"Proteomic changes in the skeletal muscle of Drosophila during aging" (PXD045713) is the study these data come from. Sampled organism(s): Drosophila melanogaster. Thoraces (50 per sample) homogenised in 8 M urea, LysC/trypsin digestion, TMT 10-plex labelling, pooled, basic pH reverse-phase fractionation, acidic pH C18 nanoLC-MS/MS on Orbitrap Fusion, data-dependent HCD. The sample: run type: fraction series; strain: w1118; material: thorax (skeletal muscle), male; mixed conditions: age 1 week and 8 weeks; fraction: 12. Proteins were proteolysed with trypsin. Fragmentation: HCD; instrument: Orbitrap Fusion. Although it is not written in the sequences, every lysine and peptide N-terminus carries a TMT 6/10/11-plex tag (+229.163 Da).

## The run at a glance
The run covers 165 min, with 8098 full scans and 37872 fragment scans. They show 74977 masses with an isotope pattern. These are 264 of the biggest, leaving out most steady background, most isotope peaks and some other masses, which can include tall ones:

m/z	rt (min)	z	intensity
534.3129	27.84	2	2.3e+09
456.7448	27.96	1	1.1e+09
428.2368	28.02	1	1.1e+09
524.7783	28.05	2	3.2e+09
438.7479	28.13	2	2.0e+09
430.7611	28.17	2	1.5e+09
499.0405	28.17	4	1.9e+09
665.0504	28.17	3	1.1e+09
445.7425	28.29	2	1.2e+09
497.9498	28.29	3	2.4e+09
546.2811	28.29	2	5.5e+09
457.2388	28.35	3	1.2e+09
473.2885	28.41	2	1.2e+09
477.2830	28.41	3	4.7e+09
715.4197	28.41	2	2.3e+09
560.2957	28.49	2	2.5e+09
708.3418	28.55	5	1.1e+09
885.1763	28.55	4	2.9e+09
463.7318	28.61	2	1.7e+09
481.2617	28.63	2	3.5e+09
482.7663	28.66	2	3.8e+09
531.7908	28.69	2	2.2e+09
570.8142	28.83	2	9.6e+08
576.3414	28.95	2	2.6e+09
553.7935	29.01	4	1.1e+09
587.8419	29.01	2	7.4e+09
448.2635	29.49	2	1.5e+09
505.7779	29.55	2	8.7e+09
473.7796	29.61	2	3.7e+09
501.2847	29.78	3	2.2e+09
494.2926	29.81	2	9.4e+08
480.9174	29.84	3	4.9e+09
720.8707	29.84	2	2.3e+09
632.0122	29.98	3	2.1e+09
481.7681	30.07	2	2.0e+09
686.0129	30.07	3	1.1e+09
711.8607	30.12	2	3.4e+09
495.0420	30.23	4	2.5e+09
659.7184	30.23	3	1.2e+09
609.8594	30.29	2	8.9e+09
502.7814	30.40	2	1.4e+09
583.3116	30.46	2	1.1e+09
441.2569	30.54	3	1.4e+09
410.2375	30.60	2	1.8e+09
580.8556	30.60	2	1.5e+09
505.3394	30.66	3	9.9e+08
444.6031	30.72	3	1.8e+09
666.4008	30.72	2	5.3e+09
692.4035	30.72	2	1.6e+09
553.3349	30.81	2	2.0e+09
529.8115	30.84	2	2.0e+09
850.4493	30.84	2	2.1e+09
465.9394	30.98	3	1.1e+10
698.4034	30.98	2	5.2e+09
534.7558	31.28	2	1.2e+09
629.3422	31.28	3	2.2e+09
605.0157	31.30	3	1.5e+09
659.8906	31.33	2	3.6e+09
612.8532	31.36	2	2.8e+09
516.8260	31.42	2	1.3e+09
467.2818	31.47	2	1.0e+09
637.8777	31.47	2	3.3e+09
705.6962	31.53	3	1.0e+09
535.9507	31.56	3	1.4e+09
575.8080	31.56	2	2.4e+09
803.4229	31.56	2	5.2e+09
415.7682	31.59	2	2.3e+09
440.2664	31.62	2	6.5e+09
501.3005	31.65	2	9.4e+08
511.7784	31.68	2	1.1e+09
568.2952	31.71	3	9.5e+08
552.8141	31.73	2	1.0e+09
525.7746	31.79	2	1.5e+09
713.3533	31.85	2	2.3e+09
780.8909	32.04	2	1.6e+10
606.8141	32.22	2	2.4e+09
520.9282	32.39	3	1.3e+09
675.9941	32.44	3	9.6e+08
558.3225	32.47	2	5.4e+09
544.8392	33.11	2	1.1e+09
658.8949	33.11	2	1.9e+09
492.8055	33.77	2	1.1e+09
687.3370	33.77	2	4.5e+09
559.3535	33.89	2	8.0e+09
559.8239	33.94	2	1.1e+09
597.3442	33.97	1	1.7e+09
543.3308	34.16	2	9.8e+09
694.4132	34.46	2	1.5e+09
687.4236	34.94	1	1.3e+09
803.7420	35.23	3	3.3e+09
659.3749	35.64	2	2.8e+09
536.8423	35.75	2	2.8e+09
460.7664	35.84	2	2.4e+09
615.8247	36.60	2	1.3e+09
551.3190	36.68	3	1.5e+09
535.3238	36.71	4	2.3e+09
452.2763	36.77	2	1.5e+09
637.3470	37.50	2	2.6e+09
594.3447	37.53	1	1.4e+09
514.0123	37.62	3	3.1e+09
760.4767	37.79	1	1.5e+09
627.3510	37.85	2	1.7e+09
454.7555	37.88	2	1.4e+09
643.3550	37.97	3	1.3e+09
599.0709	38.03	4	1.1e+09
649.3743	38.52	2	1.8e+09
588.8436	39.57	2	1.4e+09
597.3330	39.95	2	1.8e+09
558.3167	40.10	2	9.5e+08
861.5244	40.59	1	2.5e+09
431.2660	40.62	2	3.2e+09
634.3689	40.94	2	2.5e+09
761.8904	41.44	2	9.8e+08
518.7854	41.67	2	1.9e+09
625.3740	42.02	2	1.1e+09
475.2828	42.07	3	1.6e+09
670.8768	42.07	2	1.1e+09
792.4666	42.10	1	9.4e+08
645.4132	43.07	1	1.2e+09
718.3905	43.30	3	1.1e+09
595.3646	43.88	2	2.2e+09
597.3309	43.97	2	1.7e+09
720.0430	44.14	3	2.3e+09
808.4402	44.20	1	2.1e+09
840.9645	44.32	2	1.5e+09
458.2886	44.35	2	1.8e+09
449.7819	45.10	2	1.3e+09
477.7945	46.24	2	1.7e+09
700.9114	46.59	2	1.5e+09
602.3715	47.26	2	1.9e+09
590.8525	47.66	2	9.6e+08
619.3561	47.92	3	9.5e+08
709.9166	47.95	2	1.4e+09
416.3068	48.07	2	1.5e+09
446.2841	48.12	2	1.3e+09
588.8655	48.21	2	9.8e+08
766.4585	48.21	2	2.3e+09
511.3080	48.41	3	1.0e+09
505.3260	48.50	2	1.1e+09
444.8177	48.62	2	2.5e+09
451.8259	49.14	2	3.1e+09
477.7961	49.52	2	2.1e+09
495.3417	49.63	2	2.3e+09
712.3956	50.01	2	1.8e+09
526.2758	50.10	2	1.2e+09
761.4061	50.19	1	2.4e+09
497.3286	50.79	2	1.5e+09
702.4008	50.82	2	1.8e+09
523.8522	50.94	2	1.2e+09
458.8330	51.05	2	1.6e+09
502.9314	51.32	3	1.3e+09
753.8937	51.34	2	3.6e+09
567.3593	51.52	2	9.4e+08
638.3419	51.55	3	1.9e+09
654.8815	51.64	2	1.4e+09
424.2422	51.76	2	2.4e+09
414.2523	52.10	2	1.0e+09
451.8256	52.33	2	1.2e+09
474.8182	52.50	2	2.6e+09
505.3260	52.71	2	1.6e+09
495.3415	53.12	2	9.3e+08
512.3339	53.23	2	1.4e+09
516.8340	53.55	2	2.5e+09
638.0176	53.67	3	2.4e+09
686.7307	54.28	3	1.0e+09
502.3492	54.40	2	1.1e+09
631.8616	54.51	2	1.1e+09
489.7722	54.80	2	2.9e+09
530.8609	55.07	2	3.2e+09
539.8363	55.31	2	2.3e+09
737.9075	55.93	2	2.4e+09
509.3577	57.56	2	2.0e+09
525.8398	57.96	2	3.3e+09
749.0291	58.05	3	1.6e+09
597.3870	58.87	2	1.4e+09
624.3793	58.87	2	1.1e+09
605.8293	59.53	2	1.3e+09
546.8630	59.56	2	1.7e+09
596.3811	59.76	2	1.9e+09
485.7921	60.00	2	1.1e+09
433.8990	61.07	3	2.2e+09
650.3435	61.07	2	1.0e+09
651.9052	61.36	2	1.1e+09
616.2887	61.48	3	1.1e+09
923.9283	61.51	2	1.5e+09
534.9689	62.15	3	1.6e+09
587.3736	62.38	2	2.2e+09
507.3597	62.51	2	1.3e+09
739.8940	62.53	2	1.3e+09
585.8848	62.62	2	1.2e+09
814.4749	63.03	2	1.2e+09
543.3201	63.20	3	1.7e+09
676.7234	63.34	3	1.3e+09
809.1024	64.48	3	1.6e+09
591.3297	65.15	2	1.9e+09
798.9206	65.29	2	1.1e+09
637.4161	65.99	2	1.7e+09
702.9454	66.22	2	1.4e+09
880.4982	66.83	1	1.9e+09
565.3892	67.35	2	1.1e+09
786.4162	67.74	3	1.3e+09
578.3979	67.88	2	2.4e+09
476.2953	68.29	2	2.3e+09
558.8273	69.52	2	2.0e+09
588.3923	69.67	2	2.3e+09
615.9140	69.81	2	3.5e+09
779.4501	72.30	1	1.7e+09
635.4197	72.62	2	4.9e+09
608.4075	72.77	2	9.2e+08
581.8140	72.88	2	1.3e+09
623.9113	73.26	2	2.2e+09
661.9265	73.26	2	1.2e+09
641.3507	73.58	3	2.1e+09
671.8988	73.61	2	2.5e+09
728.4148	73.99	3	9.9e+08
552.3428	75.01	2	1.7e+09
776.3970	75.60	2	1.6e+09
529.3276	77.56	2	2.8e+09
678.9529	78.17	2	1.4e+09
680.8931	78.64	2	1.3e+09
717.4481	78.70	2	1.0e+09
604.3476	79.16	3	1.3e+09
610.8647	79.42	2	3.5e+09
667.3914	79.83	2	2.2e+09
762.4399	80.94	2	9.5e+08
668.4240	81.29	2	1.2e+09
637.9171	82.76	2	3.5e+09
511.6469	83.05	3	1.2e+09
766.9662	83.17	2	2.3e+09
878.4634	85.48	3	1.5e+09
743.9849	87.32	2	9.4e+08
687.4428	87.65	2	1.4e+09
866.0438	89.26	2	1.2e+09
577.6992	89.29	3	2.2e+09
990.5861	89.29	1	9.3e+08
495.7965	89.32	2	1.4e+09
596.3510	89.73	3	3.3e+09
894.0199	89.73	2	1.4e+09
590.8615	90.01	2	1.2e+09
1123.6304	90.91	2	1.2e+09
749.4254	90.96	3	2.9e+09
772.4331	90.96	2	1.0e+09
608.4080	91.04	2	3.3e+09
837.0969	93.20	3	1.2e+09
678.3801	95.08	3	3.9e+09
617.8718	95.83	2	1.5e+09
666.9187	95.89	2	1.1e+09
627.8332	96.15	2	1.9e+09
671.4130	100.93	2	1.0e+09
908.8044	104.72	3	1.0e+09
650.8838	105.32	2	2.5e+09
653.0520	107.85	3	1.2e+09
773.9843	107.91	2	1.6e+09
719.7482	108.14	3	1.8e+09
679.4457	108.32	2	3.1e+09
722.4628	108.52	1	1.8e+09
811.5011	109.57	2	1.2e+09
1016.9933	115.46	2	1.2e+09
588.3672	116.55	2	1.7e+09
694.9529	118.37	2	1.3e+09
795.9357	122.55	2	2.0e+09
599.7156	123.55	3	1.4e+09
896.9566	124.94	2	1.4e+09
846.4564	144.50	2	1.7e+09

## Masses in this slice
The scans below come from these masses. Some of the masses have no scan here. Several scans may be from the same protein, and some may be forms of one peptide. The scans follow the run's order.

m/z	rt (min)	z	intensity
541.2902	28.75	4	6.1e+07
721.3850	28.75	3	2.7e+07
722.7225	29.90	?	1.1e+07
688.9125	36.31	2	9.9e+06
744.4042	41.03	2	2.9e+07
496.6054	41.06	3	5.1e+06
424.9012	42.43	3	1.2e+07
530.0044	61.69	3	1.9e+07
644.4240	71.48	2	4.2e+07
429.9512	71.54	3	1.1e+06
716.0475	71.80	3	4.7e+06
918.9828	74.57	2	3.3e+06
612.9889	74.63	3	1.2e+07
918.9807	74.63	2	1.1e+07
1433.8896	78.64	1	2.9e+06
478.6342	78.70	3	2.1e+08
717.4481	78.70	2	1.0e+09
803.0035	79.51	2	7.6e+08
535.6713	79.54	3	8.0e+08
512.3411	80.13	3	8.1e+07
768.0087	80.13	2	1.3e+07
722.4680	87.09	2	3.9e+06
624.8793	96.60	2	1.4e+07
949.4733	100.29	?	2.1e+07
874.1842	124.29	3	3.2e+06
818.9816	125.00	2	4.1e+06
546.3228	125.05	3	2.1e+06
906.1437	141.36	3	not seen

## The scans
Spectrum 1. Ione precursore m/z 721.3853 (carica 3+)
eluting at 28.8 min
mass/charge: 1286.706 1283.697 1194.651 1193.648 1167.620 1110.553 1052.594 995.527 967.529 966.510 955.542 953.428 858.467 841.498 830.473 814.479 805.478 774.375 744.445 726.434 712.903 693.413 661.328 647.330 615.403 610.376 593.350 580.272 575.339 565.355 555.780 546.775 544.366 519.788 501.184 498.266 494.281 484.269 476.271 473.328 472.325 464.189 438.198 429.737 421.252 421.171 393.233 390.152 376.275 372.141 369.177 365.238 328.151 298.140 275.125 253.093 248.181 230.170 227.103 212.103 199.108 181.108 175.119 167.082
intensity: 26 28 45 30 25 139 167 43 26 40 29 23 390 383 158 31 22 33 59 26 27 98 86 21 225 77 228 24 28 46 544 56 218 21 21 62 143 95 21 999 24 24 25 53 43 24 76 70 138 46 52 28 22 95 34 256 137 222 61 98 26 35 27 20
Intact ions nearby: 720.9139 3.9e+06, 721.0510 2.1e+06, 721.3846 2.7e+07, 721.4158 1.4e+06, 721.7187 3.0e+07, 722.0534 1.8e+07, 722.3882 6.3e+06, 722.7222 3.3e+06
Peptide candidates:
1. YTVQHHDPNPEAAPK | 0.99
From: LD28549p (Dmel\CG10973, Q95RI2)
Ions assigned:
y1: 376.275
y2: 473.328
y3: 544.366
y4: 615.403
y5: 744.445
y6: 841.498
y6^2: 421.252
y7: 955.542
y8: 1052.594
y9: 1167.620
b1: 393.233
b2: 494.281
b3: 593.350
b5: 858.467
b5^2: 429.737
b6: 995.527
b6^2: 498.266
b7: 1110.553
b7^2: 555.780
b9^2: 661.328
b11^2: 774.375
y5-H2O: 726.434
b2-H2O: 476.271
b3-H2O: 575.339
b7-H2O^2: 546.775
a1: 365.238
a3: 565.355
a5: 830.473
a6: 967.529
int PE-CO: 199.108
int PN: 212.103
int PE: 227.103
int HD: 253.093
int HH: 275.125
int PEA: 298.140
int PEAA: 369.177
int HHD: 390.152
int PNPE: 438.198
int HDPN: 464.189
int PNPEAA: 580.272
intact tag: 230.170

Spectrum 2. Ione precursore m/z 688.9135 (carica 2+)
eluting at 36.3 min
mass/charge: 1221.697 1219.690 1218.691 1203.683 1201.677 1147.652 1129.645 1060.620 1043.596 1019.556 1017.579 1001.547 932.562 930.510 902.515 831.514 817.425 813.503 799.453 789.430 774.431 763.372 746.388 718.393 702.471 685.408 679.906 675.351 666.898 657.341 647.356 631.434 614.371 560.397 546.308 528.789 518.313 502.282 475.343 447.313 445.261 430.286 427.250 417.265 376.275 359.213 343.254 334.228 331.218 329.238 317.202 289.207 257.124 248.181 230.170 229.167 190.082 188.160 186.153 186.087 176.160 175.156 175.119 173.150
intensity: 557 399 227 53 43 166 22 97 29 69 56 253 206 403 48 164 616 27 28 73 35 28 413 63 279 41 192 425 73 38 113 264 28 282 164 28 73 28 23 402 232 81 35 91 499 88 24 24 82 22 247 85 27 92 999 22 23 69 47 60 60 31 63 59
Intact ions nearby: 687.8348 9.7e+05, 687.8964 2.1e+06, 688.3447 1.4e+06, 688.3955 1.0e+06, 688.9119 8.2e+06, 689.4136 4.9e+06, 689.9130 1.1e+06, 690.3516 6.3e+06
Peptide candidates:
1. SQTEAALAK | 0.99
From: [F-actin]-monooxygenase Mical (Mical, Q86BA1)
Ions assigned:
y1: 376.275
y2: 447.313
y3: 560.397
y4: 631.434
y5: 702.471
y6: 831.514
y7: 932.562
y8: 1060.620
b1: 317.202
b2: 445.261
b3: 546.308
b4: 675.351
b5: 746.388
b6: 817.425
b7: 930.510
b8: 1001.547
y2-NH3: 430.286
y6-H2O: 813.503
y8-NH3: 1043.596
b2-H2O: 427.250
b4-H2O: 657.341
a1: 289.207
a2: 417.265
a3: 518.313
a4: 647.356
a5: 718.393
a6: 789.430
a7: 902.515
precursor-H2O^2: 679.906
intact tag: 230.170

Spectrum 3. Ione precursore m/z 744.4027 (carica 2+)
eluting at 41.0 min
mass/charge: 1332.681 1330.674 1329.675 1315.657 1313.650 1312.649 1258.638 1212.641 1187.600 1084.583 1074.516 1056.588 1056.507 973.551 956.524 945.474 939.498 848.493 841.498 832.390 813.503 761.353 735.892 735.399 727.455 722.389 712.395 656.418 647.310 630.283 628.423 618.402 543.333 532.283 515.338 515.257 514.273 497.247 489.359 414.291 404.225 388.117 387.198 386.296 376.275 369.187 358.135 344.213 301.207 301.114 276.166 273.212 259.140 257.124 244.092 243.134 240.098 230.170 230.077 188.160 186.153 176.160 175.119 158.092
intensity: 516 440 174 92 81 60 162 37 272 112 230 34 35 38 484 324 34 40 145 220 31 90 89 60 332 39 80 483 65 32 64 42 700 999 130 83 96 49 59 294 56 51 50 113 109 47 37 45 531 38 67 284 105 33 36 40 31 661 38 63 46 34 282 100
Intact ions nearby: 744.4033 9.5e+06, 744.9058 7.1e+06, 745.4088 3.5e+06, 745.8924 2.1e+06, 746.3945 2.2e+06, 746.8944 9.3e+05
Peptide candidates:
1. ALELANDQQTR | 0.99
From: Tetratricopeptide repeat protein 36 homolog (CG14105, Q9VU70)
Ions assigned:
y1: 175.119
y2: 276.166
y3: 404.225
y4: 532.283
y5: 647.310
y6: 761.353
y7: 832.390
y8: 945.474
y9: 1074.516
y10: 1187.600
b1: 301.207
b2: 414.291
b3: 543.333
b4: 656.418
b5: 727.455
b6: 841.498
b7: 956.524
b8: 1084.583
b9: 1212.641
y1-NH3: 158.092
y2-NH3: 259.140
y3-NH3: 387.198
y4-H2O: 514.273
y4-NH3: 515.257
y5-NH3: 630.283
y9-H2O: 1056.507
b7-NH3: 939.498
a1: 273.212
a2: 386.296
a3: 515.338
a4: 628.423
a6: 813.503
a8: 1056.588
precursor-H2O^2: 735.399
precursor-NH3^2: 735.892
int ND: 230.077
int LE: 243.134
int DQ: 244.092
int QQ: 257.124
int AND: 301.114
int NDQ: 358.135
intact tag: 230.170

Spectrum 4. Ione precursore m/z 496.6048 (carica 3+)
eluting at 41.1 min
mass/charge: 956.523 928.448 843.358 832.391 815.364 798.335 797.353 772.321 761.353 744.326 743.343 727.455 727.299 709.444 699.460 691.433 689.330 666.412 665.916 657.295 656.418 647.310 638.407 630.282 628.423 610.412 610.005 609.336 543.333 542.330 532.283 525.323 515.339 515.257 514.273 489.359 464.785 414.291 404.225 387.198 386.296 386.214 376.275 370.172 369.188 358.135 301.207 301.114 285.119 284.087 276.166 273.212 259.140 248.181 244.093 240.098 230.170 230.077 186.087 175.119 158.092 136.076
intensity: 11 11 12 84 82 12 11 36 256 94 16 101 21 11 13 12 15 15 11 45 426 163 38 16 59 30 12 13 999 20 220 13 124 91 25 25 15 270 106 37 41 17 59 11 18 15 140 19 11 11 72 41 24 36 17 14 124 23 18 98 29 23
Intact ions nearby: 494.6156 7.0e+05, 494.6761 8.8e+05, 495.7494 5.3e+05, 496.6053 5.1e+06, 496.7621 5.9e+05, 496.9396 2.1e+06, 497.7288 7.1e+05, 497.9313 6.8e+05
Same neutral mass as scan 3, in a different charge state and at about the same time. Recurring here: that scan's b7, y1, y2, y3, y4, y5, y6 and y7.
Peptide candidates:
1. ALELANDQQTR | 0.99
From: Tetratricopeptide repeat protein 36 homolog (CG14105, Q9VU70)
Ions assigned:
y1: 175.119
y2: 276.166
y3: 404.225
y4: 532.283
y5: 647.310
y6: 761.353
y7: 832.391
b1: 301.207
b2: 414.291
b3: 543.333
b4: 656.418
b5: 727.455
b7: 956.523
y1-NH3: 158.092
y2-NH3: 259.140
y3-H2O: 386.214
y3-NH3: 387.198
y4-H2O: 514.273
y4-NH3: 515.257
y5-NH3: 630.282
y6-H2O: 743.343
y6-NH3: 744.326
y7-NH3: 815.364
y8-NH3: 928.448
b3-H2O: 525.323
b4-H2O: 638.407
b5-H2O: 709.444
a1: 273.212
a2: 386.296
a3: 515.339
a4: 628.423
a5: 699.460
int AN: 186.087
int ND: 230.077
int DQ: 244.093
int AND: 301.114
int NDQ: 358.135
intact tag: 230.170

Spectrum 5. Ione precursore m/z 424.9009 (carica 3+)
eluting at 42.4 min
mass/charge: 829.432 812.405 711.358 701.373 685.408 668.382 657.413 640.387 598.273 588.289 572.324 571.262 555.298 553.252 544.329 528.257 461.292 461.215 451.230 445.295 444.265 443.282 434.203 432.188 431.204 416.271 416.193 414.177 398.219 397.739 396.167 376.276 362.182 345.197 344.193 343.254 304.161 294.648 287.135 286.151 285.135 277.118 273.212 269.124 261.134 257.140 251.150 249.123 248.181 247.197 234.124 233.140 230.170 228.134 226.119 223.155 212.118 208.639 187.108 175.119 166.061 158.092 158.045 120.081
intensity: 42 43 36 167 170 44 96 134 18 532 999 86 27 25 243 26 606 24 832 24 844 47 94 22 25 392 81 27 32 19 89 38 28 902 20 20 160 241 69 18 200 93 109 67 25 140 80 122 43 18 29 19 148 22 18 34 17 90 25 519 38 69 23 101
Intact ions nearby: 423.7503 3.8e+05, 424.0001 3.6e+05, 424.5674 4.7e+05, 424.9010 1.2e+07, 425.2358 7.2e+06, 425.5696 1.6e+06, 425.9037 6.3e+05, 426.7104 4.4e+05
Peptide candidates:
1. DVQLHFER | 0.99
From: Transcription initiation factor TFIID subunit 12 (Taf12, P49905)
Ions assigned:
y1: 175.119
y2: 304.161
y3: 451.230
y3^2: 226.119
y4: 588.289
y4^2: 294.648
y5: 701.373
y6: 829.432
b1: 345.197
b2: 444.265
b3: 572.324
b4: 685.408
y1-NH3: 158.092
y2-H2O: 286.151
y2-NH3: 287.135
y3-NH3: 434.203
y4-NH3: 571.262
y6-NH3: 812.405
b3-NH3: 555.298
b4-NH3: 668.382
a2: 416.271
a3: 544.329
a4: 657.413
int LH-CO: 223.155
int VQ: 228.134
int FE-CO: 249.123
int LH: 251.150
int HF-CO: 257.140
int FE: 277.118
int HF: 285.135
int HFE-H2O: 396.167
int LHF: 398.219
int HFE: 414.177
F immonium: 120.081
intact tag: 230.170

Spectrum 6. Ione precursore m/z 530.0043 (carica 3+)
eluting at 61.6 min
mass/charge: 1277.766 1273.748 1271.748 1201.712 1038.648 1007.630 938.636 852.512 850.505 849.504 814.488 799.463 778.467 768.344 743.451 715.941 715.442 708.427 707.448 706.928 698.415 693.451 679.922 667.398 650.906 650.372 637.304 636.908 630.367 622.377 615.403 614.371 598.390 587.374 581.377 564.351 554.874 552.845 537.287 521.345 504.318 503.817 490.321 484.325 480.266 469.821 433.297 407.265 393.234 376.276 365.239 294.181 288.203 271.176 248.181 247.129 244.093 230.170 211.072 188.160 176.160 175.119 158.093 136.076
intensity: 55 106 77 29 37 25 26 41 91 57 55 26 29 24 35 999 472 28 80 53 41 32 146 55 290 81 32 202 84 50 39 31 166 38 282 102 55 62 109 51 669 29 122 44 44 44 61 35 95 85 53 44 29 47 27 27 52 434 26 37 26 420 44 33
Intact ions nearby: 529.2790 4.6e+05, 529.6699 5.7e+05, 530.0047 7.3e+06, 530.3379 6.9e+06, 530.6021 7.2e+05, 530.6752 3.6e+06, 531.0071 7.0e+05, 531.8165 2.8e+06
Peptide candidates:
1. YSGIKPPVLR | 0.99
From: Angiotensin-converting enzyme (Ance-3, Q8SXX2)
Ions assigned:
y1: 175.119
y2: 288.203
y4: 484.325
y5: 581.377
y6: 938.636
y6^2: 469.821
y8^2: 554.874
y9^2: 598.390
b1: 393.234
b2: 480.266
b3: 537.287
b4: 650.372
b5: 1007.630
b5^2: 504.318
b6^2: 552.845
b8^2: 650.906
b9^2: 707.448
y1-NH3: 158.093
y2-NH3: 271.176
y5-NH3: 564.351
a1: 365.239
a4: 622.377
int PPV: 294.181
int PPVL: 407.265
int SGIK: 615.403
Y immonium: 136.076
intact tag: 230.170

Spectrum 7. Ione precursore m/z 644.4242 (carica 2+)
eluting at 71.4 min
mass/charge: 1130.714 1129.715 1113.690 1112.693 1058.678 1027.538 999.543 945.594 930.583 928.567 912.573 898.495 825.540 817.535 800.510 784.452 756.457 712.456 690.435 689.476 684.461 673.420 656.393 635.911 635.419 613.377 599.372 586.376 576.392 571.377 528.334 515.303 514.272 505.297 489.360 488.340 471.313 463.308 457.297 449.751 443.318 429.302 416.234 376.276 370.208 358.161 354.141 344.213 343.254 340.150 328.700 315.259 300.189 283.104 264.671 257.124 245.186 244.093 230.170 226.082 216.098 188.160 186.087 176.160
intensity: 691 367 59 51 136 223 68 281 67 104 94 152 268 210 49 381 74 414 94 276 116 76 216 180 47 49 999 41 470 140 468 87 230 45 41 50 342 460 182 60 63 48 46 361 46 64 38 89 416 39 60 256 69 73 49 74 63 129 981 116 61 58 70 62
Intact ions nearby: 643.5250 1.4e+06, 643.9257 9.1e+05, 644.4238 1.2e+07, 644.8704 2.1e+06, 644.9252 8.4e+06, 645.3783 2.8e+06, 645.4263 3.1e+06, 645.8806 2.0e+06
Peptide candidates:
1. LQQIISK | 0.95
From: LD28549p (Dmel\CG10973, Q95RI2)
Ions assigned:
y1: 376.276
y2: 463.308
y3: 576.392
y4: 689.476
y5: 817.535
y6: 945.594
b1: 343.254
b2: 471.313
b3: 599.372
b4: 712.456
b5: 825.540
b6: 912.573
y5-NH3: 800.510
y6-NH3: 928.567
a1: 315.259
a2: 443.318
a3: 571.377
a4: 684.461
precursor-H2O^2: 635.419
precursor-NH3^2: 635.911
int QQ: 257.124
int QQI: 370.208
intact tag: 230.170

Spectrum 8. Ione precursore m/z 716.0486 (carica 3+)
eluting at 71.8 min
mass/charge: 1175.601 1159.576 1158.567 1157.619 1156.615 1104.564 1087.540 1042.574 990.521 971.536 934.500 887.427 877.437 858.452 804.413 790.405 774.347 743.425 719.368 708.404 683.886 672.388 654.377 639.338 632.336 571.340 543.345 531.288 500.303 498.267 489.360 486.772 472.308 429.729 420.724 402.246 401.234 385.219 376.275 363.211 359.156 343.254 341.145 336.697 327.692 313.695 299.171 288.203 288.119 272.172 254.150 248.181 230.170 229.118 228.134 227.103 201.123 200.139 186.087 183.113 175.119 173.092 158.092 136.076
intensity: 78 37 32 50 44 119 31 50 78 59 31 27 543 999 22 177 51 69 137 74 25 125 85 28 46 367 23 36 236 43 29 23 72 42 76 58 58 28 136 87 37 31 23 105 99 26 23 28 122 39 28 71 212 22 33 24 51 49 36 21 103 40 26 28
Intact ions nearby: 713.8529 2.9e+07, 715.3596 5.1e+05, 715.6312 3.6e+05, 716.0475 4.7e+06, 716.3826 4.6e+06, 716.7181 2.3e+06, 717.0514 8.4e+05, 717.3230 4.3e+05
Peptide candidates:
1. GGGVATADIANISASTENLR | 0.99
From: [F-actin]-monooxygenase Mical (Mical, Q86BA1)
Ions assigned:
y1: 175.119
y2: 288.203
y3: 402.246
y4: 531.288
y5: 632.336
y6: 719.368
y7: 790.405
y8: 877.437
y9: 990.521
y10: 1104.564
y11: 1175.601
b3: 401.234
b4: 500.303
b5: 571.340
b6: 672.388
b7: 743.425
b8: 858.452
b9: 971.536
b10: 1042.574
b11: 1156.615
y1-NH3: 158.092
y3-NH3: 385.219
y10-NH3: 1087.540
y11-NH3: 1158.567
b6-H2O: 654.377
a4: 472.308
a5: 543.345
int AT: 173.092
int IS-H2O: 183.113
int AN: 186.087
int NI-CO: 200.139
int IS: 201.123
int NI: 228.134
int DI: 229.118
int TAD: 288.119
int IAN: 299.171
int ATAD: 359.156
intact tag: 230.170
b11 iso1: 1157.619
y11-NH3 iso1: 1159.576

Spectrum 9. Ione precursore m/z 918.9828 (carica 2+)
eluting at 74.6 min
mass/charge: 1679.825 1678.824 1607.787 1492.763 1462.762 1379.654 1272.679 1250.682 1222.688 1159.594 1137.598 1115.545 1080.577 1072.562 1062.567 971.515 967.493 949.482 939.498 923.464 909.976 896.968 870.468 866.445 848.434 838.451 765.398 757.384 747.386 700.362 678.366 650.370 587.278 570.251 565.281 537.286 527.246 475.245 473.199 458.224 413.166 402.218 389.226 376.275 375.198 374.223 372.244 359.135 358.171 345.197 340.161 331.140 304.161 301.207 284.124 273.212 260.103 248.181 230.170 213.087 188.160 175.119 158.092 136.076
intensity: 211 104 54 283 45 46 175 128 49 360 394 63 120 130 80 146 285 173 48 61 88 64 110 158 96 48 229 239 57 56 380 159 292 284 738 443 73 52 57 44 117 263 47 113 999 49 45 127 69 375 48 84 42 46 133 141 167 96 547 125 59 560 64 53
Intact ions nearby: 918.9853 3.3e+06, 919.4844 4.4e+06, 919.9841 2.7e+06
Peptide candidates:
1. DGYISTTIGLPDAER | 0.99
From: Cytochrome P450 4e2 (Cyp4e2, Q27606)
Ions assigned:
y1: 175.119
y2: 304.161
y3: 375.198
y5: 587.278
y6: 700.362
y7: 757.384
y8: 870.468
y9: 971.515
y10: 1072.562
y11: 1159.594
y12: 1272.679
y14: 1492.763
b1: 345.197
b2: 402.218
b3: 565.281
b4: 678.366
b5: 765.398
b6: 866.445
b7: 967.493
b8: 1080.577
b9: 1137.598
b10: 1250.682
b12: 1462.762
y1-NH3: 158.092
y3-NH3: 358.171
y4-NH3: 473.199
y5-NH3: 570.251
b5-H2O: 747.386
b6-H2O: 848.434
b7-H2O: 949.482
b8-H2O: 1062.567
a2: 374.223
a3: 537.286
a4: 650.370
a6: 838.451
a7: 939.498
a10: 1222.688
precursor-H2O^2: 909.976
int PD: 213.087
int PDA: 284.124
int PDAE: 413.166
Y immonium: 136.076
intact tag: 230.170

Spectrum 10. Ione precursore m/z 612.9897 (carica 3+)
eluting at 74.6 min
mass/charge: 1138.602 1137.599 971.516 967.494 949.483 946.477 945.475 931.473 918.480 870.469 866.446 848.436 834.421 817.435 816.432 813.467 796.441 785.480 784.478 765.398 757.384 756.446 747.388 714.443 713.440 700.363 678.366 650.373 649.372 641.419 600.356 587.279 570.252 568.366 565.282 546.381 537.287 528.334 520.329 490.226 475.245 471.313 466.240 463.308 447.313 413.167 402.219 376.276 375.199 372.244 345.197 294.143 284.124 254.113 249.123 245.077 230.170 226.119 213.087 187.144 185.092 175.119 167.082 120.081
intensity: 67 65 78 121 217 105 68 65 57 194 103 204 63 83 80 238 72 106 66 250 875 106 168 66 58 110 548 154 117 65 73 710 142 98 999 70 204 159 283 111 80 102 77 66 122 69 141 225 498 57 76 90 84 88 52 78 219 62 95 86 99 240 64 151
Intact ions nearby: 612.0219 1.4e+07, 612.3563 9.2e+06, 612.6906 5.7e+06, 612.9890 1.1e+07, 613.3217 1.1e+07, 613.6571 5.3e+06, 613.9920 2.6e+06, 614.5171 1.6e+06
The same neutral mass as scan 9, in a different charge state and at about the same time. Recurring here: that scan's b9, y1, y3, y5, y6, y7, y8 and y9.
Peptide candidates:
1. DGYISTTIGLPDAER | 0.99
From: Cytochrome P450 4e2 (Cyp4e2, Q27606)
Ions assigned:
y1: 175.119
y3: 375.199
y4: 490.226
y5: 587.279
y5^2: 294.143
y6: 700.363
y7: 757.384
y8: 870.469
y9: 971.516
b1: 345.197
b2: 402.219
b3: 565.282
b4: 678.366
b5: 765.398
b6: 866.446
b7: 967.494
b9: 1137.599
y5-NH3: 570.252
b5-H2O: 747.388
b6-H2O: 848.436
b7-H2O: 949.483
a3: 537.287
a4: 650.373
int PD-CO: 185.092
int PD: 213.087
int PDA: 284.124
int PDAE: 413.167
intact tag: 230.170
b9 iso1: 1138.602

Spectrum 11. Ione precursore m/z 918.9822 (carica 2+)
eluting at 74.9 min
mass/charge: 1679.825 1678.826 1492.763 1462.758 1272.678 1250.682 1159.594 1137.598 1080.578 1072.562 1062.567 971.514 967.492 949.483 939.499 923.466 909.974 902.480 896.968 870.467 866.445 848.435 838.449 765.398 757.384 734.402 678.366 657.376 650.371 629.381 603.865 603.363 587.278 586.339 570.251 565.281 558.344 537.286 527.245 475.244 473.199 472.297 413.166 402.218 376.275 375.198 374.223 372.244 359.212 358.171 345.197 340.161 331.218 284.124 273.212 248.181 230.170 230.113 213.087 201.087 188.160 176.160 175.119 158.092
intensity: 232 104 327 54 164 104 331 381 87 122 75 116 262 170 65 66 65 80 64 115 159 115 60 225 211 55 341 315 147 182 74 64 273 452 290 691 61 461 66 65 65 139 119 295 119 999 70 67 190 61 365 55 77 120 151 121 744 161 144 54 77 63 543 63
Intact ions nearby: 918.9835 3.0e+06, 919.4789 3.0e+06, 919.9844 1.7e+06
Same precursor as scan 9 and at about the same time. Shared peaks include that scan's y5, y7, y8, y9, y10, y11, y12 and y14.
Peptide candidates:
1. DGYISTTIGLPDAER | 0.99
From: Cytochrome P450 4e2 (Cyp4e2, Q27606)
Ions assigned:
y1: 175.119
y3: 375.198
y5: 587.278
y7: 757.384
y8: 870.467
y9: 971.514
y10: 1072.562
y11: 1159.594
y12: 1272.678
y14: 1492.763
b1: 345.197
b2: 402.218
b3: 565.281
b4: 678.366
b5: 765.398
b6: 866.445
b7: 967.492
b8: 1080.578
b9: 1137.598
b10: 1250.682
b12: 1462.758
y1-NH3: 158.092
y3-NH3: 358.171
y4-NH3: 473.199
y5-NH3: 570.251
b6-H2O: 848.435
b7-H2O: 949.483
b8-H2O: 1062.567
a2: 374.223
a3: 537.286
a4: 650.371
a6: 838.449
a7: 939.499
precursor-H2O^2: 909.974
int AE: 201.087
int PD: 213.087
int PDA: 284.124
int PDAE: 413.166
intact tag: 230.170

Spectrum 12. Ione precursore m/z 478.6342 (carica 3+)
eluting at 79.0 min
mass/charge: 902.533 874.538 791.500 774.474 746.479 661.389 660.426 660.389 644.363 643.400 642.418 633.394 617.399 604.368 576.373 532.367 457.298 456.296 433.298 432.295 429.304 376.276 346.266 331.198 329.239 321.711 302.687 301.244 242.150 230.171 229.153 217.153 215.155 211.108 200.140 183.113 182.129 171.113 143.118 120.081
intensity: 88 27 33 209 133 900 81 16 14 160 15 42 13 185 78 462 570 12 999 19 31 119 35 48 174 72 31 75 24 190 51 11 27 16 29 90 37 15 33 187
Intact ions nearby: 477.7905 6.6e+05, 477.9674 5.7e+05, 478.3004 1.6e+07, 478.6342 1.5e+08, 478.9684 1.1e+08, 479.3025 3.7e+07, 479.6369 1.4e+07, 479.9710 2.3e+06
Peptide candidates:
1. VQFGLQVGK | 0.99
From: Pyruvate kinase (Pyk, O62619)
Ions assigned:
y1: 376.276
y2: 433.298
y2^2: 217.153
y3: 532.367
y4: 660.426
b1: 329.239
b2: 457.298
b3: 604.368
b4: 661.389
b5: 774.474
b6: 902.533
y4-H2O: 642.418
y4-NH3: 643.400
b4-NH3: 644.363
a1: 301.244
a2: 429.304
a3: 576.373
a4: 633.394
a5: 746.479
a6: 874.538
int GL-CO: 143.118
int GL: 171.113
int LQ: 242.150
F immonium: 120.081
intact tag: 230.171

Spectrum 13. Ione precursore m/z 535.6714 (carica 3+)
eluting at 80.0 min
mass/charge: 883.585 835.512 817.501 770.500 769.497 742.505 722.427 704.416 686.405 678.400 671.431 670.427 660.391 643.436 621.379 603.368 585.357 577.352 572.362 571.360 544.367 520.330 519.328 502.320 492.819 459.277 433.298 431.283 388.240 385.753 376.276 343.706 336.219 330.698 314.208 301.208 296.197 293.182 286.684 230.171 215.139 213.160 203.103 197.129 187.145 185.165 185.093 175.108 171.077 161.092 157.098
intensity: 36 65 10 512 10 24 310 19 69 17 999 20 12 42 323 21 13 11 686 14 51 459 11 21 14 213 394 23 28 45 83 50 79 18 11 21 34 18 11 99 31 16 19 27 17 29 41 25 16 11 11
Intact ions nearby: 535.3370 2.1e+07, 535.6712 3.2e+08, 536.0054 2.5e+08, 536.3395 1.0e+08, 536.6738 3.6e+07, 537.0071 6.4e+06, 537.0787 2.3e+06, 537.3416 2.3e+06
Peptide candidates:
1. ASAIVVITTSGK | 0.99
From: Pyruvate kinase (Pyk, O62619)
Ions assigned:
y1: 376.276
y2: 433.298
y3: 520.330
y4: 621.379
y5: 722.427
y6: 835.512
b1: 301.208
b2: 388.240
b3: 459.277
b4: 572.362
b5: 671.431
b6: 770.500
b7: 883.585
y3-H2O: 502.320
y4-H2O: 603.368
y5-H2O: 704.416
y6-H2O: 817.501
a3: 431.283
a4: 544.367
a5: 643.436
a6: 742.505
int TT-CO: 175.108
int TT-H2O: 185.093
int IV-CO: 185.165
int IT-CO: 187.145
int IT-H2O: 197.129
int TT: 203.103
int IV: 213.160
int IT: 215.139
int VIT-H2O: 296.197
int VIT: 314.208
intact tag: 230.171

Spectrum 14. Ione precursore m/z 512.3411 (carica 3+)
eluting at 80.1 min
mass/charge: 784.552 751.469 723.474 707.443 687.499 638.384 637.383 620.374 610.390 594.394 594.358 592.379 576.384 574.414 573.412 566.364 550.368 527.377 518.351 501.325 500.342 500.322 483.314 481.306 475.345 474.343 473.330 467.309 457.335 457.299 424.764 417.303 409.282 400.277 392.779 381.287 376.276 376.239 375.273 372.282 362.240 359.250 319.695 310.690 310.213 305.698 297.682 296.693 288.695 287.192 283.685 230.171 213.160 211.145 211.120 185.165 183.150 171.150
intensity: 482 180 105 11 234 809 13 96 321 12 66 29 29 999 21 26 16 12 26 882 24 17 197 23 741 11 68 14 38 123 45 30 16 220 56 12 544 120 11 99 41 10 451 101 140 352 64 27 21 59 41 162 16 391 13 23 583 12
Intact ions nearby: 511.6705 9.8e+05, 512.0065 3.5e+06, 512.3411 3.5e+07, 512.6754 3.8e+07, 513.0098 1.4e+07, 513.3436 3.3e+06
Peptide candidates:
1. GITHLPIVVK | 0.99
From: (S)-2-hydroxy-acid oxidase (CG18003-RC, A1Z8D2)
Ions assigned:
y1: 376.276
y2: 475.345
y3: 574.414
y4: 687.499
y5: 784.552
y5^2: 392.779
b1: 287.192
b2: 400.277
b3: 501.325
b4: 638.384
b4^2: 319.695
b5: 751.469
b5^2: 376.239
b6^2: 424.764
b7^2: 481.306
y1-NH3: 359.250
y2-H2O: 457.335
b3-H2O: 483.314
b4-H2O: 620.374
b4-H2O^2: 310.690
a2: 372.282
a3: 473.330
a4: 610.390
a5: 723.474
int LP-CO: 183.150
int IV-CO: 185.165
int LP: 211.145
int IV: 213.160
int PIV: 310.213
int PIVV: 409.282
intact tag: 230.171

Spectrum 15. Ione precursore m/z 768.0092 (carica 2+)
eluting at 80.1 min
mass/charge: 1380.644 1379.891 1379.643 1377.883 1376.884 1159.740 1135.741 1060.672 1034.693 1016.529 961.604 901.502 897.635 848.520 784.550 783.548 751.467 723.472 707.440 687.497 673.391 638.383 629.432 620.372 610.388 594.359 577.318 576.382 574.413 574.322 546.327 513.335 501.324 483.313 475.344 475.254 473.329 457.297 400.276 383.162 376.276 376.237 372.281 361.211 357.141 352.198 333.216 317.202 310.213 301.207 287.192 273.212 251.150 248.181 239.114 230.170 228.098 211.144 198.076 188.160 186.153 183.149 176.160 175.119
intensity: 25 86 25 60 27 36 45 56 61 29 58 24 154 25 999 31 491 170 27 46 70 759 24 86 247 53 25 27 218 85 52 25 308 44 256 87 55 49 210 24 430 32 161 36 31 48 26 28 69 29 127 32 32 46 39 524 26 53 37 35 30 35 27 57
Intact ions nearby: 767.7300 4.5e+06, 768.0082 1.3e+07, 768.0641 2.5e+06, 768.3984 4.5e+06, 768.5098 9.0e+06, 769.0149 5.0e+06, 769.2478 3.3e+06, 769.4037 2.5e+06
Same neutral mass as scan 14, in a different charge state and at about the same time. Recurring here: that scan's b4, b5, b5^2, y1, y2, y3, y4 and y5.
Peptide candidates:
1. GITHLPIVVK | 0.99
From: (S)-2-hydroxy-acid oxidase (CG18003-RC, A1Z8D2)
Ions assigned:
y1: 376.276
y2: 475.344
y3: 574.413
y4: 687.497
y5: 784.550
y6: 897.635
y7: 1034.693
y8: 1135.741
b1: 287.192
b2: 400.276
b3: 501.324
b4: 638.383
b5: 751.467
b5^2: 376.237
b6: 848.520
b7: 961.604
b8: 1060.672
b9: 1159.740
b3-H2O: 483.313
b4-H2O: 620.372
a2: 372.281
a3: 473.329
a4: 610.388
a5: 723.472
int LP-CO: 183.149
int LP: 211.144
int TH: 239.114
int HL: 251.150
int PIV: 310.213
int ITH: 352.198
intact tag: 230.170

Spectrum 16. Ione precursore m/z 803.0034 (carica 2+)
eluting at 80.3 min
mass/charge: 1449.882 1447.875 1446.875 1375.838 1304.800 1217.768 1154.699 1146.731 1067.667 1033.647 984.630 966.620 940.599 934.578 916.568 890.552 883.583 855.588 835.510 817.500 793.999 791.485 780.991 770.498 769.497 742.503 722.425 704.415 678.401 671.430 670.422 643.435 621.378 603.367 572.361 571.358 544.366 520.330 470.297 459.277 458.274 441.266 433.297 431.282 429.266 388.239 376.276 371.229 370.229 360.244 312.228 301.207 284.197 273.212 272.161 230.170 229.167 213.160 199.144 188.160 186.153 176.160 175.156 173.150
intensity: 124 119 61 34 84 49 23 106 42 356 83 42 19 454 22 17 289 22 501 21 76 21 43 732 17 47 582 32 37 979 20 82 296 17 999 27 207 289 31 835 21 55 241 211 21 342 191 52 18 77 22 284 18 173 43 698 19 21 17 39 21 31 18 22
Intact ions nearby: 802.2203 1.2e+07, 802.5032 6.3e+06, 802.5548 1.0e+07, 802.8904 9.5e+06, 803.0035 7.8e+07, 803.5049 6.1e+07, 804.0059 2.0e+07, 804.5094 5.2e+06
Same neutral mass as scan 13, at another charge and at about the same time. The peaks in common include scan 13's b6, b7, y1, y2, y3, y4, y5 and y6.
Peptide candidates:
1. ASAIVVITTSGK | 0.99
From: Pyruvate kinase (Pyk, O62619)
Ions assigned:
y1: 376.276
y2: 433.297
y3: 520.330
y4: 621.378
y5: 722.425
y6: 835.510
y7: 934.578
y8: 1033.647
y9: 1146.731
y10: 1217.768
y11: 1304.800
b1: 301.207
b2: 388.239
b3: 459.277
b4: 572.361
b5: 671.430
b6: 770.498
b7: 883.583
b8: 984.630
y4-H2O: 603.367
y5-H2O: 704.415
y6-H2O: 817.500
y7-H2O: 916.568
b2-H2O: 370.229
b3-H2O: 441.266
b8-H2O: 966.620
b9-H2O: 1067.667
b10-H2O: 1154.699
a1: 273.212
a2: 360.244
a3: 431.282
a4: 544.366
a5: 643.435
a6: 742.503
a7: 855.588
precursor-H2O^2: 793.999
int VV: 199.144
int IV: 213.160
int SAI: 272.161
int AIV: 284.197
int IVV: 312.228
int SAIV: 371.229
intact tag: 230.170

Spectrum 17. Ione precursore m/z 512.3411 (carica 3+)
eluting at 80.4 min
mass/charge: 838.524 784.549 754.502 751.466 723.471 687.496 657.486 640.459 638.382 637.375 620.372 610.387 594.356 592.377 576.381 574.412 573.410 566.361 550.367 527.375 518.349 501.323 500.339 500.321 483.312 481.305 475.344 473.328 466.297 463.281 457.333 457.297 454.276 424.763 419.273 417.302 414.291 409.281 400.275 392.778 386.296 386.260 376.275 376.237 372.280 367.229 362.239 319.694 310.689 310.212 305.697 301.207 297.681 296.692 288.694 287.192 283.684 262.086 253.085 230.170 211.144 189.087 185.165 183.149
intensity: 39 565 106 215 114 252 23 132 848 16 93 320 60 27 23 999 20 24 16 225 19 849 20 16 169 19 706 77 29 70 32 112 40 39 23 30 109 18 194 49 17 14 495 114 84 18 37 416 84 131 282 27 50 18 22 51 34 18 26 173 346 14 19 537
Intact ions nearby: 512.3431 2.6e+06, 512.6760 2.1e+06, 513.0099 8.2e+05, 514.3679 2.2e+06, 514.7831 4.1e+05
Same precursor as scan 14 and at about the same time. Shared peaks include scan 14's b6^2, b7^2, y1, y2, y3, y4, y5 and y5^2.
Peptide candidates:
1. GITHLPIVVK | 0.99
From: (S)-2-hydroxy-acid oxidase (CG18003-RC, A1Z8D2)
Ions assigned:
y1: 376.275
y2: 475.344
y3: 574.412
y4: 687.496
y5: 784.549
y5^2: 392.778
b1: 287.192
b2: 400.275
b3: 501.323
b4: 638.382
b4^2: 319.694
b5: 751.466
b5^2: 376.237
b6^2: 424.763
b7^2: 481.305
y2-H2O: 457.333
b3-H2O: 483.312
b4-H2O: 620.372
b4-H2O^2: 310.689
b5-H2O^2: 367.229
a2: 372.280
a3: 473.328
a4: 610.387
a5: 723.471
int LP-CO: 183.149
int LP: 211.144
int PIV: 310.212
int PIVV: 409.281
intact tag: 230.170

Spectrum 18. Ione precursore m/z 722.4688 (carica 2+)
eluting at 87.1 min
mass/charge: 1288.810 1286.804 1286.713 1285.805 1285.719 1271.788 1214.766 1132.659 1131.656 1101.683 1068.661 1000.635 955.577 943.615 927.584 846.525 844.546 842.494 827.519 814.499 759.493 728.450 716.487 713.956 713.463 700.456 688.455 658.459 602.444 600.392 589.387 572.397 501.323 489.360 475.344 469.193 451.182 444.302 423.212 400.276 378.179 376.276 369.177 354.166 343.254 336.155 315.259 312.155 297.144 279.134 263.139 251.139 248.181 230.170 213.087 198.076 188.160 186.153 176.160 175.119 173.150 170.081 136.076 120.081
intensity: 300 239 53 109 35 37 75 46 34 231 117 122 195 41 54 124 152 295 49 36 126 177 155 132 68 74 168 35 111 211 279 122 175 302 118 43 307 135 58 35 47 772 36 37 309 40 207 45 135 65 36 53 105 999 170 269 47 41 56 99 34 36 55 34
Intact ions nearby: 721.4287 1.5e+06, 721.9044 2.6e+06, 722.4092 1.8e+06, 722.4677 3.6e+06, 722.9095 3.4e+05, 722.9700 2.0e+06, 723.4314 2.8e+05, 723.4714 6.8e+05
Peptide candidates:
1. LTGVQNILK | 0.99
From: [F-actin]-monooxygenase Mical (Mical, Q86BA1)
Ions assigned:
y1: 376.276
y2: 489.360
y3: 602.444
y4: 716.487
y5: 844.546
y6: 943.615
y7: 1000.635
y8: 1101.683
b1: 343.254
b2: 444.302
b3: 501.323
b4: 600.392
b5: 728.450
b6: 842.494
b7: 955.577
b8: 1068.661
y5-NH3: 827.519
a1: 315.259
a4: 572.397
a5: 700.456
a6: 814.499
a7: 927.584
precursor-H2O^2: 713.463
precursor-NH3^2: 713.956
intact tag: 230.170

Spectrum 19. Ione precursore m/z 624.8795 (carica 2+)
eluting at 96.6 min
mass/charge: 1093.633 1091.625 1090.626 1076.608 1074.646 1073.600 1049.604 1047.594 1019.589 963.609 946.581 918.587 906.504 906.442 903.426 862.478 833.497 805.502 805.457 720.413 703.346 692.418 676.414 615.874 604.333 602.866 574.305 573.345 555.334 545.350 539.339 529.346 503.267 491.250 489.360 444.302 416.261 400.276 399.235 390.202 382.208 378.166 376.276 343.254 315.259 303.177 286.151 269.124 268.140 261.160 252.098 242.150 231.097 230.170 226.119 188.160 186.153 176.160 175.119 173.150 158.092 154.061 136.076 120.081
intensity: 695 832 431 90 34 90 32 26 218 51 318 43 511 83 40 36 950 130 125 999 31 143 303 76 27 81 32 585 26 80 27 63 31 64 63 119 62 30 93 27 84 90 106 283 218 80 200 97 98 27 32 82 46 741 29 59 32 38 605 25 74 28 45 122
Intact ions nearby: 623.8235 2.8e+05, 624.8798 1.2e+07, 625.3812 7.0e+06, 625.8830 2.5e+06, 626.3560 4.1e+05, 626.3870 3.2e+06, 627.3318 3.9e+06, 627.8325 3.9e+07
Peptide candidates:
1. LTEFLLQR | 0.99
From: Regulator of MON1-CCZ1 complex (Bulli, Q9VRX1)
Ions assigned:
y1: 175.119
y2: 303.177
y3: 416.261
y4: 529.346
y5: 676.414
y6: 805.457
y7: 906.504
b1: 343.254
b2: 444.302
b3: 573.345
b4: 720.413
b5: 833.497
b6: 946.581
b7: 1074.646
y1-NH3: 158.092
y2-NH3: 286.151
y3-NH3: 399.235
b3-H2O: 555.334
a1: 315.259
a3: 545.350
a4: 692.418
a5: 805.502
a6: 918.587
precursor-H2O^2: 615.874
int TE: 231.097
int LQ: 242.150
int FL: 261.160
int TEF: 378.166
int EFL: 390.202
int TEFL: 491.250
F immonium: 120.081
intact tag: 230.170

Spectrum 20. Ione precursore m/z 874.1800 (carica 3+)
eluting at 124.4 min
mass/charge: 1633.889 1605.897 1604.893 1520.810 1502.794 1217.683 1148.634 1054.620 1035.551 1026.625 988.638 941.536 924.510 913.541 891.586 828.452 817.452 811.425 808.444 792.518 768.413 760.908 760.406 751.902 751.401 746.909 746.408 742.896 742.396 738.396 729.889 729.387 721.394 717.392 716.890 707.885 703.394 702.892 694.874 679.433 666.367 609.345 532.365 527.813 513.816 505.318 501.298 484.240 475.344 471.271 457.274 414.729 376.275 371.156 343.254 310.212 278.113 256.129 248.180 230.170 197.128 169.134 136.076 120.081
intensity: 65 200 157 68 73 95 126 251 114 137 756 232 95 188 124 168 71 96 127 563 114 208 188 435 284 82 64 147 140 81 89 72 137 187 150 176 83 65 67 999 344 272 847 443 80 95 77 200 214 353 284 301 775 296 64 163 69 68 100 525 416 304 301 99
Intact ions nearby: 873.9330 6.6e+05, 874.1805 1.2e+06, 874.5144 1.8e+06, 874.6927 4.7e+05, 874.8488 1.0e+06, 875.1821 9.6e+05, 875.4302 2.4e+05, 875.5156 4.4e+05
Peptide candidates:
1. RDNVNIIYNTSLPVIFGVK | 0.99
From: Sulfide:quinone oxidoreductase, mitochondrial (Sqor, Q9VZF6)
Ions assigned:
y1: 376.275
y2: 475.344
y3: 532.365
y4: 679.433
y5: 792.518
y6: 891.586
y7: 988.638
b2: 501.298
b5: 828.452
b5^2: 414.729
b6: 941.536
b6^2: 471.271
b7: 1054.620
b7^2: 527.813
b8: 1217.683
b8^2: 609.345
b9^2: 666.367
b10^2: 716.890
b11^2: 760.406
b5-NH3: 811.425
b6-NH3: 924.510
b10-H2O^2: 707.885
b11-H2O^2: 751.401
a6: 913.541
a7: 1026.625
int PV-CO: 169.134
int PV: 197.128
int YN: 278.113
int LPV: 310.212
F immonium: 120.081
Y immonium: 136.076
intact tag: 230.170
b10^2 iso1: 717.392
b11-H2O^2 iso1: 751.902
b11^2 iso1: 760.908

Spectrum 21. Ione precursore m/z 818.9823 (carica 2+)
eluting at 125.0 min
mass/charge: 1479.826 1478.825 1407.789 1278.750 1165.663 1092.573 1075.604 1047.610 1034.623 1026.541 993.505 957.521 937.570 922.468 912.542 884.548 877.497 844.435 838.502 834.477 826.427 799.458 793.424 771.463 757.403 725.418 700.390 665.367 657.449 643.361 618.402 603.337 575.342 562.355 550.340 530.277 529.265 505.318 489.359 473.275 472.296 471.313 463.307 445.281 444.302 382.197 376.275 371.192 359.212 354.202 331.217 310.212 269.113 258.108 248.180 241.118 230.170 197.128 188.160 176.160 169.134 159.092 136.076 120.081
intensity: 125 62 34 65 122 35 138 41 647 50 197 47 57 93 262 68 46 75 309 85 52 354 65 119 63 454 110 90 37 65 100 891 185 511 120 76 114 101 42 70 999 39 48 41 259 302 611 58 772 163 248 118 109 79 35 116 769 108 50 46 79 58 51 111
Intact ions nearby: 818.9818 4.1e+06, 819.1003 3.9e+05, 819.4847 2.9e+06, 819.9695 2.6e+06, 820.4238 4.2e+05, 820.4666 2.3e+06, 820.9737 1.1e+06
Peptide candidates:
1. ELMPVLYWK | 0.99
From: Sulfide:quinone oxidoreductase, mitochondrial (Sqor, Q9VZF6)
Ions assigned:
y1: 376.275
y2: 562.355
y3: 725.418
y4: 838.502
y5: 937.570
y6: 1034.623
y7: 1165.663
y8: 1278.750
b1: 359.212
b2: 472.296
b3: 603.337
b4: 700.390
b5: 799.458
b6: 912.542
b7: 1075.604
a1: 331.217
a2: 444.302
a3: 575.342
a5: 771.463
a6: 884.548
a7: 1047.610
int PV-CO: 169.134
int PV: 197.128
int PVL: 310.212
int PVLY: 473.275
Y immonium: 136.076
W immonium: 159.092
intact tag: 230.170

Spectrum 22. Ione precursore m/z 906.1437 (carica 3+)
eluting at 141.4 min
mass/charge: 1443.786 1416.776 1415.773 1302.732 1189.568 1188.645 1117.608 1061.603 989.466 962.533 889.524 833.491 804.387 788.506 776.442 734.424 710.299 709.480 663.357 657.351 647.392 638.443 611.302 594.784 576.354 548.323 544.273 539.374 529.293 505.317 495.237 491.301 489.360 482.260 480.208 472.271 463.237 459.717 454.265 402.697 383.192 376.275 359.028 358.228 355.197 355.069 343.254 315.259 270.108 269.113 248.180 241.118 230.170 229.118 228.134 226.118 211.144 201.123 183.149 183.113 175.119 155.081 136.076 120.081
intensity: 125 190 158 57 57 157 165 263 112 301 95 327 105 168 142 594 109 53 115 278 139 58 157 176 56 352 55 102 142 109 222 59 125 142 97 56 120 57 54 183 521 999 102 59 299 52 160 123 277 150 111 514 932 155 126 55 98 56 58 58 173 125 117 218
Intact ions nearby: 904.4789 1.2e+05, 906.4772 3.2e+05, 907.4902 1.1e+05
Peptide candidates:
1. QGGGQM(+15.99)NAQAINLANNLLNNLFR | 0.99
From: Zinc finger protein on ecdysone puffs (Pep, P41073)
Ions assigned:
y1: 175.119
y5: 663.357
y6: 776.442
y7: 889.524
y9: 1117.608
y10: 1188.645
y12: 1415.773
b1: 358.228
b3: 472.271
b4: 529.293
b5: 657.351
b6: 804.387
b8: 989.466
b3-H2O: 454.265
F immonium: 120.081
intact tag: 230.170
y12 iso1: 1416.776

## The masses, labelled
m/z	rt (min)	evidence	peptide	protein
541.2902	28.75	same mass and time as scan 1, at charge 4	YTVQHHDPNPEAAPK	LD28549p (Q95RI2)
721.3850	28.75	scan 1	YTVQHHDPNPEAAPK	LD28549p (Q95RI2)
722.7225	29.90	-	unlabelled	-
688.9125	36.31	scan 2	SQTEAALAK	Mical
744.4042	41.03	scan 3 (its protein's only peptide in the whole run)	ALELANDQQTR	CG14105 (rests on one peptide)
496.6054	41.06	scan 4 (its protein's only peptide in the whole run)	ALELANDQQTR	CG14105 (rests on one peptide)
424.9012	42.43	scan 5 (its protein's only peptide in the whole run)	DVQLHFER	Taf12 (rests on one peptide)
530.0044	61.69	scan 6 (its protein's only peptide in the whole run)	YSGIKPPVLR	Ance-3 (rests on one peptide)
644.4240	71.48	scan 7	LQQIISK	LD28549p (Q95RI2)
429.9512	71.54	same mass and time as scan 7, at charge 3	LQQIISK	LD28549p (Q95RI2)
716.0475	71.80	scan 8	GGGVATADIANISASTENLR	Mical
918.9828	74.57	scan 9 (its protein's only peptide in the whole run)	DGYISTTIGLPDAER	Cyp4e2 (rests on one peptide)
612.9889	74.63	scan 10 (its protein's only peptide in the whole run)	DGYISTTIGLPDAER	Cyp4e2 (rests on one peptide)
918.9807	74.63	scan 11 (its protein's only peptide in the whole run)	DGYISTTIGLPDAER	Cyp4e2 (rests on one peptide)
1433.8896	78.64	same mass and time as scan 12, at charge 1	VQFGLQVGK	Pyk
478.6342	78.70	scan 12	VQFGLQVGK	Pyk
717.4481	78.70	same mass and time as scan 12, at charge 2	VQFGLQVGK	Pyk
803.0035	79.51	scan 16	ASAIVVITTSGK	Pyk
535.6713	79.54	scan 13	ASAIVVITTSGK	Pyk
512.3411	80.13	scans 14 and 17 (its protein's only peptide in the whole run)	GITHLPIVVK	(S)-2-hydroxy-acid oxidase (A1Z8D2) (rests on one peptide)
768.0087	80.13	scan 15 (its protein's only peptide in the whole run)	GITHLPIVVK	(S)-2-hydroxy-acid oxidase (A1Z8D2) (rests on one peptide)
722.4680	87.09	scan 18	LTGVQNILK	Mical
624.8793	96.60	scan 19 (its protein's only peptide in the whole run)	LTEFLLQR	Bulli (rests on one peptide)
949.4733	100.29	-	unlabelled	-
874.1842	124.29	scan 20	RDNVNIIYNTSLPVIFGVK	Sqor
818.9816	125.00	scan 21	ELMPVLYWK	Sqor
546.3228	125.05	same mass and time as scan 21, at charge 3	ELMPVLYWK	Sqor
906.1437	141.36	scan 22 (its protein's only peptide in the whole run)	QGGGQM(+15.99)NAQAINLANNLLNNLFR	Pep (rests on one peptide)

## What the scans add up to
- Scans 1 and 7: 2 peptides of LD28549p (Dmel\CG10973, Q95RI2). These scans cover residues 19-33 and 276-282 of its 306 residues.
- Scans 2, 8 and 18: 3 peptides of [F-actin]-monooxygenase Mical (Mical, Q86BA1). These scans cover residues 1679-1687, 1905-1913 and 4207-4226 of its 4723 residues.
- Scans 12, 13 and 16: 2 peptides of Pyruvate kinase (Pyk, O62619). These scans cover residues 427-438 and 492-500 of its 533 residues.
- Scans 20 and 21: 2 peptides of Sulfide:quinone oxidoreductase, mitochondrial (Sqor, Q9VZF6). These scans cover residues 224-242 and 423-431 of its 457 residues.